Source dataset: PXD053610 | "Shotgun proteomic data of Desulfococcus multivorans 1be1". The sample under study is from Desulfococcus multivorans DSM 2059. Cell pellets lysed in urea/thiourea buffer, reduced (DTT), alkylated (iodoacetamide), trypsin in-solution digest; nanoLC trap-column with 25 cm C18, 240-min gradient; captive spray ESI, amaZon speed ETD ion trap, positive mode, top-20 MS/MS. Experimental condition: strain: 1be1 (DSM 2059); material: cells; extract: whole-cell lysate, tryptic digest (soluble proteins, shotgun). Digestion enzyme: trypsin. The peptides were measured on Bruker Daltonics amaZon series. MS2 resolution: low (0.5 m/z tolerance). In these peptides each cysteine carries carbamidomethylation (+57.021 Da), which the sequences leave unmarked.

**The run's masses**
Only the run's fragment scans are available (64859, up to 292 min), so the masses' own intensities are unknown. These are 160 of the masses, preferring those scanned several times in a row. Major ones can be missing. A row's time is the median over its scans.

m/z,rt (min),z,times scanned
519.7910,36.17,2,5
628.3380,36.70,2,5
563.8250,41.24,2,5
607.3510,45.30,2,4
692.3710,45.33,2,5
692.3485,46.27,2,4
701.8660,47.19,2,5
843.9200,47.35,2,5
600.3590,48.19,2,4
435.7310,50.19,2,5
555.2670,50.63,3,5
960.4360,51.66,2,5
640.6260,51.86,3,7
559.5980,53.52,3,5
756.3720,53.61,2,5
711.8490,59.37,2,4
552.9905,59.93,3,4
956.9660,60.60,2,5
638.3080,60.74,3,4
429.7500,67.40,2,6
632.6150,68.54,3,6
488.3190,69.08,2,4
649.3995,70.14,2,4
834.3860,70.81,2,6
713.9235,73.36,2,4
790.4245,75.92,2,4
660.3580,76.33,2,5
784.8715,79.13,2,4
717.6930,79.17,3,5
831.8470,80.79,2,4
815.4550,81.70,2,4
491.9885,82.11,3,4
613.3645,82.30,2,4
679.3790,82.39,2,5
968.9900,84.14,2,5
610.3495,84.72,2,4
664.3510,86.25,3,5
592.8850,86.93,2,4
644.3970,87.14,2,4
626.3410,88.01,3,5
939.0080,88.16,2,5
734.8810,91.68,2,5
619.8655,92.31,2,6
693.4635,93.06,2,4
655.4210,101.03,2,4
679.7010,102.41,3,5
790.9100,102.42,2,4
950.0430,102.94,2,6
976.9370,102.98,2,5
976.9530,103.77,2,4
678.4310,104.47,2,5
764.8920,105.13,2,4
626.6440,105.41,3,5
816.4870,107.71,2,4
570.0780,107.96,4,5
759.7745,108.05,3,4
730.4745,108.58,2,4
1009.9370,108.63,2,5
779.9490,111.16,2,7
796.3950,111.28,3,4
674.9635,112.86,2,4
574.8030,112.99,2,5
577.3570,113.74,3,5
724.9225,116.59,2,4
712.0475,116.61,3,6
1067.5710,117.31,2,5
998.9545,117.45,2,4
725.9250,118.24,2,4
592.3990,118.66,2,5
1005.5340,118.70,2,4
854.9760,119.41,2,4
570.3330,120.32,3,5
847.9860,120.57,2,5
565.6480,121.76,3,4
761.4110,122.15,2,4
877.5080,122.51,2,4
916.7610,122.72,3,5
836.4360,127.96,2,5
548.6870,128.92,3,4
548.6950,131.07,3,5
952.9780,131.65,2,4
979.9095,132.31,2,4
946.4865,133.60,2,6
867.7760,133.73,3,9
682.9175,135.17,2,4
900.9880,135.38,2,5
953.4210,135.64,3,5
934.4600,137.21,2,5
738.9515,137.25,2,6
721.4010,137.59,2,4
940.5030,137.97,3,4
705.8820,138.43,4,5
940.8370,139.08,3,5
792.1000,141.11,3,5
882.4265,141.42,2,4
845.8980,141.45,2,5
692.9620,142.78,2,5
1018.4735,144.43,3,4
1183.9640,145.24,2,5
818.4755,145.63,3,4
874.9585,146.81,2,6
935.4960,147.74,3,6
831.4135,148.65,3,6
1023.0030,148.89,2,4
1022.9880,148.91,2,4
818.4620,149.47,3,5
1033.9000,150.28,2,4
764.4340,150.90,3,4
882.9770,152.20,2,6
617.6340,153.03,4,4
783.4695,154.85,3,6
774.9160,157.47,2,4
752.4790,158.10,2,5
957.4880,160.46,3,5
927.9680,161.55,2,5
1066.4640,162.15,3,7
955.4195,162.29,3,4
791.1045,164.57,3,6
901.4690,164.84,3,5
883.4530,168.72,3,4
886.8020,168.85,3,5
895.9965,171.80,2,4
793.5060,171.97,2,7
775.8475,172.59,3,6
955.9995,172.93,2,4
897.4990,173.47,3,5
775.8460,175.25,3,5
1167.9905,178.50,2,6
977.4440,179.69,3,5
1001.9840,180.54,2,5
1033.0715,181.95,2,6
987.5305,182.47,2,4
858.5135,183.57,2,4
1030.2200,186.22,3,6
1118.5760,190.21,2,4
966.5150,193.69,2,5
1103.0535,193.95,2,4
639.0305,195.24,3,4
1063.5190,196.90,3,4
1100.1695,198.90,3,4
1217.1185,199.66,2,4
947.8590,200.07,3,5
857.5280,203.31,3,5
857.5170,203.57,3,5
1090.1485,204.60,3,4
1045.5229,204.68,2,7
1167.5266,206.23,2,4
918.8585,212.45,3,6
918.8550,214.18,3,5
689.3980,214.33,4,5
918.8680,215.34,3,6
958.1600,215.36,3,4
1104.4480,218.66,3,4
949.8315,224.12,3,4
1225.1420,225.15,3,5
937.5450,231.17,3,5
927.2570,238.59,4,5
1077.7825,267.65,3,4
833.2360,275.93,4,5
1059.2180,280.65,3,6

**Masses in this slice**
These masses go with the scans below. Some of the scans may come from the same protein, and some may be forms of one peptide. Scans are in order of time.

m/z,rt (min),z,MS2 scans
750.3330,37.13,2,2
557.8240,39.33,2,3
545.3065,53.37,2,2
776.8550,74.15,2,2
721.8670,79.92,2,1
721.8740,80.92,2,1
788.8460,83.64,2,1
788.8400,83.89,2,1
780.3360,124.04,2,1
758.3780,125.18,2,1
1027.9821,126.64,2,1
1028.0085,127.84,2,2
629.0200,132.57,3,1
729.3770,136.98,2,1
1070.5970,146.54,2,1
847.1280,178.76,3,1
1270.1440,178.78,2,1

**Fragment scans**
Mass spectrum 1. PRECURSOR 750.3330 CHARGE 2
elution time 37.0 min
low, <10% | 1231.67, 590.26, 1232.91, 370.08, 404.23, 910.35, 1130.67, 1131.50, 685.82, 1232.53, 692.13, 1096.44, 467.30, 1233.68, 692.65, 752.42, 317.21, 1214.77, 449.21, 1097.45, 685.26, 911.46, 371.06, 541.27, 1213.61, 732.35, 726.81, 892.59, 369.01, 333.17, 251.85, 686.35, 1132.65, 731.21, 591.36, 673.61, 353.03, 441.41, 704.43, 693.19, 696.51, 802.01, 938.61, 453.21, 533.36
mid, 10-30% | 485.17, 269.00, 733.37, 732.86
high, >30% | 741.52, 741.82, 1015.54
Matched peaks: b2 at 269.00, y3 at 333.17, b3 at 370.08, y4 at 404.23, b4 at 485.17, y6 at 590.26, y6 iso1 at 591.36, parent-H2O²⁺ at 741.52, b8 at 910.35, b8 iso1 at 911.46, y10 at 1015.54, b10 at 1096.44, b10 iso1 at 1097.45, y11 at 1130.67, y12 at 1231.67, y12 iso1 at 1232.53
What it could be:
- MHTDPNTIGEAGTR (prob. 0.99)
From: histidine kinase (dsmv_3178, S7TES1)

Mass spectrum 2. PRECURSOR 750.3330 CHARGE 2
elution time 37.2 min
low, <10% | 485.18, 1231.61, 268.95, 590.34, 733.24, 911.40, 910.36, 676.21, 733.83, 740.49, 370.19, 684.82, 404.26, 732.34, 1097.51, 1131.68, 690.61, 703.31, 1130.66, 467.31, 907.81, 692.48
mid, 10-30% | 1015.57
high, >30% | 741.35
The same precursor as scan 1 and at about the same time. Shared peaks include that scan's b2, b3, b4, b8, y4, y6, y10 and y12.
Matched peaks: b2 at 268.95, b3 at 370.19, y4 at 404.26, b4 at 485.18, y6 at 590.34, parent-H2O²⁺ at 741.35, b8 at 910.36, y10 at 1015.57, y12 at 1231.61
What it could be:
- MHTDPNTIGEAGTR (prob. 0.99)
From: histidine kinase (dsmv_3178, S7TES1)

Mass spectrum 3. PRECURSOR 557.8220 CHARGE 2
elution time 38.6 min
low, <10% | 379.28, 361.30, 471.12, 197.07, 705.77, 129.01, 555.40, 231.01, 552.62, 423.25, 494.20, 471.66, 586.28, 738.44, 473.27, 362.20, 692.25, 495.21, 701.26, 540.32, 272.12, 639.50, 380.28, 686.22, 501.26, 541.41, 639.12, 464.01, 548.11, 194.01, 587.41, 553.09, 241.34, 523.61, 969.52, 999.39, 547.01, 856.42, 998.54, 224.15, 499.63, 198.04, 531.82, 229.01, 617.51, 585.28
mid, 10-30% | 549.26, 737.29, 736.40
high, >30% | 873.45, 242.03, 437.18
Matched peaks: y1-H2O at 129.01, b2 at 242.03, b3-H2O at 361.30, b3 at 379.28, b3 iso1 at 380.28, y3 at 423.25, y7²⁺ at 437.18, b6 at 692.25, y6 at 736.40, y7 at 873.45
What it could be:
- IKHPSEIYK (prob. 0.90)
From: Small ribosomal subunit protein bS1 (dsmv_1445, S7U1X6)

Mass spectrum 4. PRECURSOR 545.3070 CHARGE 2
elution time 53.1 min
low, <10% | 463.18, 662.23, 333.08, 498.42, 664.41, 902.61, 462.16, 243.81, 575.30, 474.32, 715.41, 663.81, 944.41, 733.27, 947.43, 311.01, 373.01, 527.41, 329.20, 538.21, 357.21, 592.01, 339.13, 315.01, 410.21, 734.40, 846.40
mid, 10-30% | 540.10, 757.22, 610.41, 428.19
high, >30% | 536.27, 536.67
Matched peaks: y3-H2O at 315.01, a4 at 329.20, y3 at 333.08, b4-H2O at 339.13, b4 at 357.21, b5-H2O at 410.21, b5 at 428.19, y4 at 462.16, y9²⁺ at 474.32, parent-H2O²⁺ at 536.27, y5 at 575.30, b7-H2O at 610.41, y6 at 662.23, y7-H2O at 715.41, y7 at 733.27, y7 iso1 at 734.40, b8 at 757.22, y8 at 846.40, y9 at 947.43
What it could be:
- AATLASIEEGK (prob. 0.99)
From: Small ribosomal subunit protein bS1 (dsmv_1445, S7U1X6)

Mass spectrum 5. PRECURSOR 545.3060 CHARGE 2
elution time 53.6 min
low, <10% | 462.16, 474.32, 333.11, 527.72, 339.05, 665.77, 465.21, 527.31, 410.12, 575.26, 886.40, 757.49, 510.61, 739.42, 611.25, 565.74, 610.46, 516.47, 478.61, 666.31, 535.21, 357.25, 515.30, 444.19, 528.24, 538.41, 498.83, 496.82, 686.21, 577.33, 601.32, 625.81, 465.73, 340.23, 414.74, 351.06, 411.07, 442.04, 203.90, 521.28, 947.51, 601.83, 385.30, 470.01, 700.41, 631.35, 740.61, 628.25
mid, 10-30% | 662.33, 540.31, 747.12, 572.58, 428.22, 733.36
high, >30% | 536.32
The same precursor as scan 4 and at about the same time. Shared peaks include that scan's b5, b8, y3, y4, y5, y6, y7 and y9²⁺.
Matched peaks: y3 at 333.11, b4 at 357.25, b5-H2O at 410.12, b5 at 428.22, y4-H2O at 444.19, y4 at 462.16, y9²⁺ at 474.32, b6 at 515.30, parent-H2O²⁺ at 536.32, y5 at 575.26, b7-H2O at 610.46, y6 at 662.33, y7 at 733.36, b8-H2O at 739.42, b8-H2O iso1 at 740.61, b8 at 757.49, b9 at 886.40
What it could be:
- AATLASIEEGK (prob. 0.99)
From: Small ribosomal subunit protein bS1 (dsmv_1445, S7U1X6)

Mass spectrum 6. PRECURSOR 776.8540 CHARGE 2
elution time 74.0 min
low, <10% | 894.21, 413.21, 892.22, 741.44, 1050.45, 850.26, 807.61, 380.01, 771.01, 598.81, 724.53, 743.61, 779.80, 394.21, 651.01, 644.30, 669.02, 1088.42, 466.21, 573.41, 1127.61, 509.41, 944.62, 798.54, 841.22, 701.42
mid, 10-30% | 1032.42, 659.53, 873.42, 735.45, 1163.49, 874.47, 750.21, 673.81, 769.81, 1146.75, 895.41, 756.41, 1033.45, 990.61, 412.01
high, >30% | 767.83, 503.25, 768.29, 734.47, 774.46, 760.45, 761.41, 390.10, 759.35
Matched peaks: y3 at 390.10, y4 at 503.25, y6 at 659.53, y14²⁺ at 741.44, y7-H2O at 756.41, parent-H2O²⁺ at 767.83, y7 at 774.46, y8 at 873.42, b9 at 894.21, b11-H2O at 1032.42, b11-H2O iso1 at 1033.45, b11 at 1050.45, y11 at 1088.42, b12 at 1163.49
What it could be:
- AYDDGGTVDGVITNR (prob. 0.99)
From: Small ribosomal subunit protein bS1 (dsmv_1445, S7U1X6)

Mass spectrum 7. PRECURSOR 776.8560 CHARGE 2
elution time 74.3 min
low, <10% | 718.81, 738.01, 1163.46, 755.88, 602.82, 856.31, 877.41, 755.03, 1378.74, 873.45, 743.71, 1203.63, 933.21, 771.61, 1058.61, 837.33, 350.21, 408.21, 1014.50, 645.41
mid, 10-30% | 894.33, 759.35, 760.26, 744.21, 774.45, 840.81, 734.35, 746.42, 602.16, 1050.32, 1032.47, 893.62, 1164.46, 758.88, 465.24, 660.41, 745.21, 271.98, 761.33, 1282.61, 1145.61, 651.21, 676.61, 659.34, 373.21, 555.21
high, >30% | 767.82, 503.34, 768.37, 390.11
The same precursor as scan 6 and at about the same time. Shared peaks include scan 6's b9, b11, b12, y3, y4, y6, y7 and y8.
Matched peaks: b3 at 350.21, y3-NH3 at 373.21, y3 at 390.11, b4 at 465.24, y4 at 503.34, y5 or y12²⁺ at 602.16, y6 at 659.34, parent-H2O²⁺ at 767.82, y7 at 774.45, y8 at 873.45, b9 at 894.33, b10-H2O at 933.21, y10-NH3 at 1014.50, b11-H2O at 1032.47, b11 at 1050.32, b12-H2O at 1145.61, b12 at 1163.46, y12 at 1203.63, b14 at 1378.74
What it could be:
- AYDDGGTVDGVITNR (prob. 0.99)
From: Small ribosomal subunit protein bS1 (dsmv_1445, S7U1X6)

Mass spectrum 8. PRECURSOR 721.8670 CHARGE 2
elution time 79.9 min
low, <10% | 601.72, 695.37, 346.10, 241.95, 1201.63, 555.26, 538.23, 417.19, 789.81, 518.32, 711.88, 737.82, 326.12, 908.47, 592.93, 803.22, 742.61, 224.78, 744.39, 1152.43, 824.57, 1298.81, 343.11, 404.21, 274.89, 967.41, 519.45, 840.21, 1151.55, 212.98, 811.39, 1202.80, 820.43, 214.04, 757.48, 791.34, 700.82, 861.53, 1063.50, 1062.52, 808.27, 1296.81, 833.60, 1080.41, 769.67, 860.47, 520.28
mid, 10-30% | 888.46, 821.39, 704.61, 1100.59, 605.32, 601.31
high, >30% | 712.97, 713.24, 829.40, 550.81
Matched peaks: b2 at 241.95, b3-NH3 at 326.12, b3 at 343.11, y3 at 346.10, y4 at 417.19, y5 at 518.32, b5-NH3 at 538.23, y10²⁺ at 550.81, b5 at 555.26, y11²⁺ at 601.31, y6 at 605.32, parent-H2O²⁺ at 712.97, b7-NH3 at 821.39, y8 at 888.46, b8-NH3 at 908.47, y10 at 1100.59, y11 at 1201.63, y11 iso1 at 1202.80
What it could be:
- QLTPDPWSTAAQK (prob. 0.99)
From: Small ribosomal subunit protein bS1 (dsmv_1445, S7U1X6)

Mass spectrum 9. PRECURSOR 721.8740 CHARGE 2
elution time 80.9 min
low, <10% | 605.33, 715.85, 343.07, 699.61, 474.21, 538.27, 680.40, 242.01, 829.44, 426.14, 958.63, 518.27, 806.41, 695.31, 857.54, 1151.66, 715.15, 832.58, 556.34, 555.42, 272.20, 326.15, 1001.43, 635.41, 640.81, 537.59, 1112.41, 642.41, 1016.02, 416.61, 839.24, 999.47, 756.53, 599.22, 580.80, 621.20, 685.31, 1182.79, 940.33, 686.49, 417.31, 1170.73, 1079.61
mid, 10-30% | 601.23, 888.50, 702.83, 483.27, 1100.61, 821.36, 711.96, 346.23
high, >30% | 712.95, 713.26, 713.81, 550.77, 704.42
Same precursor as scan 8. The peaks in common include scan 8's y3, y4, y5, y6, y8, y10, y10²⁺ and y11²⁺.
Matched peaks: b2 at 242.01, b3-NH3 at 326.15, b3 at 343.07, y3 at 346.23, y4 at 417.31, y5 at 518.27, b5-NH3 at 538.27, y10²⁺ at 550.77, b5 at 555.42, y11²⁺ at 601.23, y6 at 605.33, parent-H2O²⁺ at 712.95, b7-NH3 at 821.36, y8 at 888.50, b10-H2O at 1079.61, y10 at 1100.61
What it could be:
- QLTPDPWSTAAQK (prob. 0.99)
From: Small ribosomal subunit protein bS1 (dsmv_1445, S7U1X6)

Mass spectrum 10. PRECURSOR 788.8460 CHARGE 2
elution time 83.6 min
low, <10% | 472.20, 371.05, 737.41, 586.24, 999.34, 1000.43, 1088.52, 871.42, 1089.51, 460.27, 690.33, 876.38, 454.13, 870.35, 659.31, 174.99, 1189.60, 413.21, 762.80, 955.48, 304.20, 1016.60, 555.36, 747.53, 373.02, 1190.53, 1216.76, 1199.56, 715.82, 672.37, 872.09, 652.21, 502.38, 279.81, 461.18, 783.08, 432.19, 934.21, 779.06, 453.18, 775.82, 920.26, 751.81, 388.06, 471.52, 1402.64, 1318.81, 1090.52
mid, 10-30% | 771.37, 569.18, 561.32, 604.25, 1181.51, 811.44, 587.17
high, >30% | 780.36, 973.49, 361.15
Matched peaks: y1 at 174.99, y2 at 304.20, y3 at 361.15, b3-NH3 at 371.05, y4 at 460.27, b4-NH3 at 472.20, y5 at 561.32, b5-H2O at 586.24, b5-NH3 at 587.17, b5 at 604.25, y11²⁺ at 659.31, y6-H2O at 672.37, y6 at 690.33, b7-NH3 at 870.35, y7 at 876.38, y8-H2O at 955.48, y8 at 973.49, b8-NH3 at 999.34, b8 at 1016.60, y9 at 1088.52, y10 at 1189.60, y10 iso1 at 1190.53, b10-NH3 at 1199.56, b12 at 1402.64
What it could be:
- QMQTDPWETVGER (prob. 0.99)
From: Small ribosomal subunit protein bS1 (dsmv_1445, S7U1X6)

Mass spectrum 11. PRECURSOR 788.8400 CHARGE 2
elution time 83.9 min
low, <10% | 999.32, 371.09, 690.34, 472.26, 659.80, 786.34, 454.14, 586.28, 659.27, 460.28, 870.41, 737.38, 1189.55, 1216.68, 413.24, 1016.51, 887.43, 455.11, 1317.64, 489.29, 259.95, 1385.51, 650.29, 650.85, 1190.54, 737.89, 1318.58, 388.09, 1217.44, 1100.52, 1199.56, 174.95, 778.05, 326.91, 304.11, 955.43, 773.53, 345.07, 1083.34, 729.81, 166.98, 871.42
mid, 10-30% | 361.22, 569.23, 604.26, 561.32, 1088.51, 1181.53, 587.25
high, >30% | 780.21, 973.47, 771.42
Same precursor as scan 10 and at about the same time. Shared peaks include that scan's y3, y4, y5, y6, y8, y9, y10 and y11²⁺.
Matched peaks: y3 at 361.22, b3-NH3 at 371.09, y4 at 460.28, b4-NH3 at 472.26, y5 at 561.32, b5-H2O at 586.28, b5-NH3 at 587.25, b5 at 604.26, y11²⁺ at 659.80, y6 at 690.34, parent-H2O²⁺ at 780.21, b7-NH3 at 870.41, b7-NH3 iso1 at 871.42, b7 at 887.43, y8 at 973.47, b8-NH3 at 999.32, y9 at 1088.51, y10 at 1189.55, y10 iso1 at 1190.54, b10 at 1216.68
What it could be:
- QMQTDPWETVGER (prob. 0.99)
From: Small ribosomal subunit protein bS1 (dsmv_1445, S7U1X6)

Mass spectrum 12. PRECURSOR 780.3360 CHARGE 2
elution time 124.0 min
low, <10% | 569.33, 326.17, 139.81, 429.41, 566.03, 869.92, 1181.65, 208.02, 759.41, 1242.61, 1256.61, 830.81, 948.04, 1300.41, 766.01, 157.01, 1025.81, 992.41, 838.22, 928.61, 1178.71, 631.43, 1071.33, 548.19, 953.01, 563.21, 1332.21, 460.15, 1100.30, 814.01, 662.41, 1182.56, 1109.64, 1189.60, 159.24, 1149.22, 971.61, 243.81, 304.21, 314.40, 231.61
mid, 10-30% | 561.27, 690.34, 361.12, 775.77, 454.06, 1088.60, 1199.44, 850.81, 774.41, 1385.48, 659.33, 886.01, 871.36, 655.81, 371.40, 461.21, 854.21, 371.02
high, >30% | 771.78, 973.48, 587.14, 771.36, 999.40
Against scan 11, this peptide measures about 17.01 Da lighter. Shared peaks include that scan's y3, y4, y5, y6, y8, y9, y10 and y11²⁺. Shifted by that mass: that scan's b5 to 587.14, b10 to 1199.44.
Matched peaks: y1-H2O at 157.01, y2 at 304.21, y3 at 361.12, b3 at 371.02, b4-H2O at 454.06, y4 at 460.15, y5 at 561.27, b5 at 587.14, y11²⁺ at 659.33, y6 at 690.34, parent-H2O²⁺ at 771.78, y8 at 973.48, b8 at 999.40, y9 at 1088.60, b9 at 1100.30, y10 at 1189.60, b10 at 1199.44, b11 at 1256.61, b12 at 1385.48
What it could be:
- [Gln->pyro-Glu]-QMQTDPWETVGER (prob. 0.99)
From: Small ribosomal subunit protein bS1 (dsmv_1445, S7U1X6)

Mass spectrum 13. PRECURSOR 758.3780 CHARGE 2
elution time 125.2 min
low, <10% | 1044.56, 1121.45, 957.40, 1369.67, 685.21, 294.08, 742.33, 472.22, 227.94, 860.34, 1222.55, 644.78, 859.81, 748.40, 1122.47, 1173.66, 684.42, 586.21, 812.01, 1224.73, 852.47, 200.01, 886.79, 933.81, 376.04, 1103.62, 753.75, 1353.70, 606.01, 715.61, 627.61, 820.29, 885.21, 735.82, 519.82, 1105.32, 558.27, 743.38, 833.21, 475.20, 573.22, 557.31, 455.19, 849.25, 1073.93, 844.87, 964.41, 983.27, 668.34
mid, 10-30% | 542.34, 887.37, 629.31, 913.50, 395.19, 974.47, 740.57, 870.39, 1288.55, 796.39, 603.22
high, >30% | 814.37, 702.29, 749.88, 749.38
Matched peaks: a2 at 200.01, y2 at 294.08, y3 at 395.19, b4-NH3 at 455.19, b4 at 472.22, y4 at 542.34, b5-NH3 at 586.21, b5 at 603.22, y5 at 629.31, y11²⁺ at 644.78, b6-H2O at 684.42, b6-NH3 at 685.21, b6 at 702.29, b7-NH3 at 742.33, b7-NH3 iso1 at 743.38, parent-H2O²⁺ at 749.38, y7-H2O at 796.39, y7 at 814.37, b8-NH3 at 870.39, b8 at 887.37, y8 at 913.50, b9-NH3 at 957.40, b9 at 974.47, y9 at 1044.56, b10 at 1121.45, b10 iso1 at 1122.47, y10 at 1173.66, b11 at 1222.55, y11 at 1288.55, b12 at 1369.67
What it could be:
- NLDEMVGQSFTFK (prob. 0.99)
From: Small ribosomal subunit protein bS1 (dsmv_1445, S7U1X6)

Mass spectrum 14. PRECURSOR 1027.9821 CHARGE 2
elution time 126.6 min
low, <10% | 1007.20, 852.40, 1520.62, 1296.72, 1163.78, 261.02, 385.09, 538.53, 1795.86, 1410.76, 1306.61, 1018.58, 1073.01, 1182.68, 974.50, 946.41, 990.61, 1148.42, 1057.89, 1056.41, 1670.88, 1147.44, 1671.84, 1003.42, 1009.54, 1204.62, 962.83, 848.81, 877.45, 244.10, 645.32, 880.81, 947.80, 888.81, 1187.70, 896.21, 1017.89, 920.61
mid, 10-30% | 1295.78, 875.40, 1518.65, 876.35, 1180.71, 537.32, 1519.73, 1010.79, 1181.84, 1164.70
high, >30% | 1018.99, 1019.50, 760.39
Matched peaks: y2-NH3 at 244.10, y2 at 261.02, b3 at 385.09, y4 at 537.32, b5 at 645.32, b6 at 760.39, y7 at 852.40, b7 at 875.40, b8 at 1003.42, parent-H2O²⁺ at 1018.99, y10 at 1180.71, y10 iso1 at 1181.84, y11 at 1295.78, y11 iso1 at 1296.72, y12 at 1410.76, b13 at 1518.65, b13 iso1 at 1519.73, y14 at 1670.88, y14 iso1 at 1671.84
What it could be:
- RLDMEDDQSILSDYINK (prob. 0.99)
From: Small ribosomal subunit protein bS1 (dsmv_1445, S7U1X6)

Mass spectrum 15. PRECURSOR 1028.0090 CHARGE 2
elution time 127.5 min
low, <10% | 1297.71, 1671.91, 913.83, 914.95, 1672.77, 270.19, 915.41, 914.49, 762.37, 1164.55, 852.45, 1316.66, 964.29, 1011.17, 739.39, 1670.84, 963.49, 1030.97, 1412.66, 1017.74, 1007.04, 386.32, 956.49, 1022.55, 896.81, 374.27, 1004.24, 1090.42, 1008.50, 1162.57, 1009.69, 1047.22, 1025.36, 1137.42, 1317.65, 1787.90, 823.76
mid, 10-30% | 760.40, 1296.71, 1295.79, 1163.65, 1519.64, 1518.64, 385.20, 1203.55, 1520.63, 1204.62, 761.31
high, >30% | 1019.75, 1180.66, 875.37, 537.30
The same precursor as scan 14. The peaks in common include scan 14's b6, b7, b13, y4, y7, y10, y11 and y14.
Matched peaks: b2 at 270.19, y3 at 374.27, b3 at 385.20, b3 iso1 at 386.32, y4 at 537.30, y6 at 739.39, b6 at 760.40, b6 iso1 at 761.31, y7 at 852.45, b7 at 875.37, b9 at 1090.42, y10-H2O at 1162.57, y10-NH3 at 1163.65, y10-NH3 iso1 at 1164.55, y10 at 1180.66, b10 at 1203.55, b10 iso1 at 1204.62, y11 at 1295.79, b11 at 1316.66, b11 iso1 at 1317.65, b13 at 1518.64, b13 iso1 at 1519.64, y14 at 1670.84
What it could be:
- RLDMEDDQSILSDYINK (prob. 0.99)
From: Small ribosomal subunit protein bS1 (dsmv_1445, S7U1X6)

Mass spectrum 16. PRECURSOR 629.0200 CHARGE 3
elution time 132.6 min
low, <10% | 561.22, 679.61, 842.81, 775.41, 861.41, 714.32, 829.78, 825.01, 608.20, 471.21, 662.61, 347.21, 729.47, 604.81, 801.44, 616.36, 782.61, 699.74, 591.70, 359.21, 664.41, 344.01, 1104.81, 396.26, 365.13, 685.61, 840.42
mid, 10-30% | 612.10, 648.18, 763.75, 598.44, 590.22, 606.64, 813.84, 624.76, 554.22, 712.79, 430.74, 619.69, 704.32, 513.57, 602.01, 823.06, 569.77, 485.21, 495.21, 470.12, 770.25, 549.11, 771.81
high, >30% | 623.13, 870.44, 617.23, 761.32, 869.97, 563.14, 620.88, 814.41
Matched peaks: y3 at 347.21, b3 at 365.13, b7²⁺ at 396.26, y8²⁺ at 430.74, b8²⁺ or b13-H2O³⁺ at 470.12, b9²⁺ at 513.57, b10²⁺ at 563.14, b11²⁺ at 591.70, y11²⁺ at 604.81, parent-H2O³⁺ at 623.13, y6 at 704.32, y7 at 761.32, b14²⁺ at 770.25, y15²⁺ at 829.78, b16²⁺ at 870.44
What it could be:
- VKHPSELFSVGDEITVK (prob. 0.99)
From: Small ribosomal subunit protein bS1 (dsmv_1445, S7U1X6)

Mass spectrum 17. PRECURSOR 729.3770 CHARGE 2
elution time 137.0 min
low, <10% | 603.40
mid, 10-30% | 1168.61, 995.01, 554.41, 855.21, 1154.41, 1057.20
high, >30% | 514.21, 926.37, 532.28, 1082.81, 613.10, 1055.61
Matched peaks: y4-H2O at 514.21, y4 at 532.28, y5 at 603.40, b9 at 855.21, b10 at 926.37, y10 at 1057.20, y11-H2O at 1168.61
What it could be:
- SAIEAALQAANENR (prob. 0.55)
From: Sigma54 specific transcriptional regulator, Fis family (dsmv_1887, S7VBP2), if the peptide is right

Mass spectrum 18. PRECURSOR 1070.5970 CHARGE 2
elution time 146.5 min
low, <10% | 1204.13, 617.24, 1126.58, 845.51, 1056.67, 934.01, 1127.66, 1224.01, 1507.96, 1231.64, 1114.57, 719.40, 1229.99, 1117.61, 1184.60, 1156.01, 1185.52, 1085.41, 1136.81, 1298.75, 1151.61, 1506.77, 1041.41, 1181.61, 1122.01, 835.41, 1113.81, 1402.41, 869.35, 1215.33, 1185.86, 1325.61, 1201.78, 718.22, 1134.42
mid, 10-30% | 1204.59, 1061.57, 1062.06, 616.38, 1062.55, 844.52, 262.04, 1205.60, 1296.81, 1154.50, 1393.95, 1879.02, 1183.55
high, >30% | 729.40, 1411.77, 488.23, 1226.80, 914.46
Matched peaks: y2 at 262.04, y4 at 488.23, y5 at 616.38, y6 at 729.40, y7 at 844.52, b9 at 914.46, y9 at 1056.67, parent-H2O²⁺ at 1061.57, b12 at 1183.55, b12 iso1 at 1184.60, y11 at 1226.80, b13 at 1296.81, b14 at 1411.77, b15-H2O at 1506.77, b18 at 1879.02
What it could be:
- VVSVGEEVDAVVLDIKPESR (prob. 0.90)
From: Small ribosomal subunit protein bS1 (dsmv_1445, S7U1X6)

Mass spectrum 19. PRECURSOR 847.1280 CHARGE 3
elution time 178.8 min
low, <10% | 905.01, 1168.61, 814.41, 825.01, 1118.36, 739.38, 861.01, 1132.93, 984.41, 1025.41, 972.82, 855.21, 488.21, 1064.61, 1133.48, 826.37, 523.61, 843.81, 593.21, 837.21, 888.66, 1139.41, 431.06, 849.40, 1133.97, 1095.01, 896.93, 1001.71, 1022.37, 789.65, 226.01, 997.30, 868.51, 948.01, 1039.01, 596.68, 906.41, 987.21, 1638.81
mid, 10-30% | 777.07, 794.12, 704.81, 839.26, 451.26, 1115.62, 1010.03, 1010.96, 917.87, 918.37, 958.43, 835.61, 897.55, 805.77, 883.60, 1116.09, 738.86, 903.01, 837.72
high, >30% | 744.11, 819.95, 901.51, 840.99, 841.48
Matched peaks: y9²⁺ at 451.26, y13²⁺ at 704.81, b13²⁺ at 738.86, y20³⁺ at 744.11, y21³⁺ at 777.07, b14²⁺ at 819.95, parent-H2O³⁺ at 840.99, y9-H2O at 883.60, y9 at 901.51, b16²⁺ at 917.87, b18²⁺ at 997.30, y18²⁺ at 1010.03, y10 at 1064.61, y20²⁺ at 1115.62, b21²⁺ at 1168.61, b14 at 1638.81
What it could be:
- [Gln->pyro-Glu]-QVVPNPWDVISEKYPVGTTIEGK (prob. 0.90)
From: Small ribosomal subunit protein bS1 (dsmv_1445, S7U1X6)

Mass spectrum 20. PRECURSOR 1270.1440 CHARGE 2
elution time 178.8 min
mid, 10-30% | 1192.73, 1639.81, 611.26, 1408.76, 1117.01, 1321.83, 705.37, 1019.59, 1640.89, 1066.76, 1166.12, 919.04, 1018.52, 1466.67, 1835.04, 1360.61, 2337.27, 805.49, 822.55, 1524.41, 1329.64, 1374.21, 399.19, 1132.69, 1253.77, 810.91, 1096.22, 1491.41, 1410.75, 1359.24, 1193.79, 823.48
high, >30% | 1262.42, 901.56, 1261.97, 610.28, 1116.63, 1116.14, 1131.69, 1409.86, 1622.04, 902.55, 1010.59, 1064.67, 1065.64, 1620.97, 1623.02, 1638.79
Same neutral mass as scan 19, in a different charge state and at about the same time. Shared peaks include that scan's b14, y9 and y10.
Matched peaks: y7 at 705.37, y15²⁺ or b14-H2O²⁺ at 810.91, y9 at 901.56, y9 iso1 at 902.55, b9 at 1018.52, y10 at 1064.67, b10 at 1131.69, b10 iso1 at 1132.69, y11 at 1192.73, y11 iso1 at 1193.79, y12 at 1321.83, b12-H2O at 1329.64, y13 at 1408.76, y15 at 1620.97, b14 at 1638.79, b14 iso1 at 1639.81, b16 at 1835.04
What it could be:
- [Gln->pyro-Glu]-QVVPNPWDVISEKYPVGTTIEGK (prob. 0.90)
From: Small ribosomal subunit protein bS1 (dsmv_1445, S7U1X6)

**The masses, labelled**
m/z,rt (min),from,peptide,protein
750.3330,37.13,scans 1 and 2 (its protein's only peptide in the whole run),MHTDPNTIGEAGTR,histidine kinase (S7TES1) (rests on one peptide)
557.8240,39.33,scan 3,IKHPSEIYK,Small ribosomal subunit protein bS1 (S7U1X6)
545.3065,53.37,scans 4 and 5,AATLASIEEGK,Small ribosomal subunit protein bS1 (S7U1X6)
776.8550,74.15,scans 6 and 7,AYDDGGTVDGVITNR,Small ribosomal subunit protein bS1 (S7U1X6)
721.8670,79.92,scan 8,QLTPDPWSTAAQK,Small ribosomal subunit protein bS1 (S7U1X6)
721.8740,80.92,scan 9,QLTPDPWSTAAQK,Small ribosomal subunit protein bS1 (S7U1X6)
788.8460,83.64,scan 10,QMQTDPWETVGER,Small ribosomal subunit protein bS1 (S7U1X6)
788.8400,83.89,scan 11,QMQTDPWETVGER,Small ribosomal subunit protein bS1 (S7U1X6)
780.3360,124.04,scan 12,[Gln->pyro-Glu]-QMQTDPWETVGER,Small ribosomal subunit protein bS1 (S7U1X6)
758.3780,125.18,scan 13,NLDEMVGQSFTFK,Small ribosomal subunit protein bS1 (S7U1X6)
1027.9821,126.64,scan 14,RLDMEDDQSILSDYINK,Small ribosomal subunit protein bS1 (S7U1X6)
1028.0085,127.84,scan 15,RLDMEDDQSILSDYINK,Small ribosomal subunit protein bS1 (S7U1X6)
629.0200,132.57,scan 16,VKHPSELFSVGDEITVK,Small ribosomal subunit protein bS1 (S7U1X6)
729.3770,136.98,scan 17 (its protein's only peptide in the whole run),SAIEAALQAANENR (uncertain),"Sigma54 specific transcriptional regulator, Fis family (S7VBP2), if the peptide is right (rests on one peptide)"
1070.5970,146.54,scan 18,VVSVGEEVDAVVLDIKPESR,Small ribosomal subunit protein bS1 (S7U1X6)
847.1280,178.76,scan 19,[Gln->pyro-Glu]-QVVPNPWDVISEKYPVGTTIEGK,Small ribosomal subunit protein bS1 (S7U1X6)
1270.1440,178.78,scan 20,[Gln->pyro-Glu]-QVVPNPWDVISEKYPVGTTIEGK,Small ribosomal subunit protein bS1 (S7U1X6)

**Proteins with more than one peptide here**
- Scans 3, 4, 5, 6, 7, 8, 9, 10, 11, 12, 13, 14, 15, 16, 18, 19 and 20: 10 peptides of Small ribosomal subunit protein bS1 (dsmv_1445, S7U1X6). These scans cover residues 149-163, 190-202, 230-240, 275-291, 308-320, 368-387, 395-417, 449-457, 482-494 and 568-584 of its 611 residues.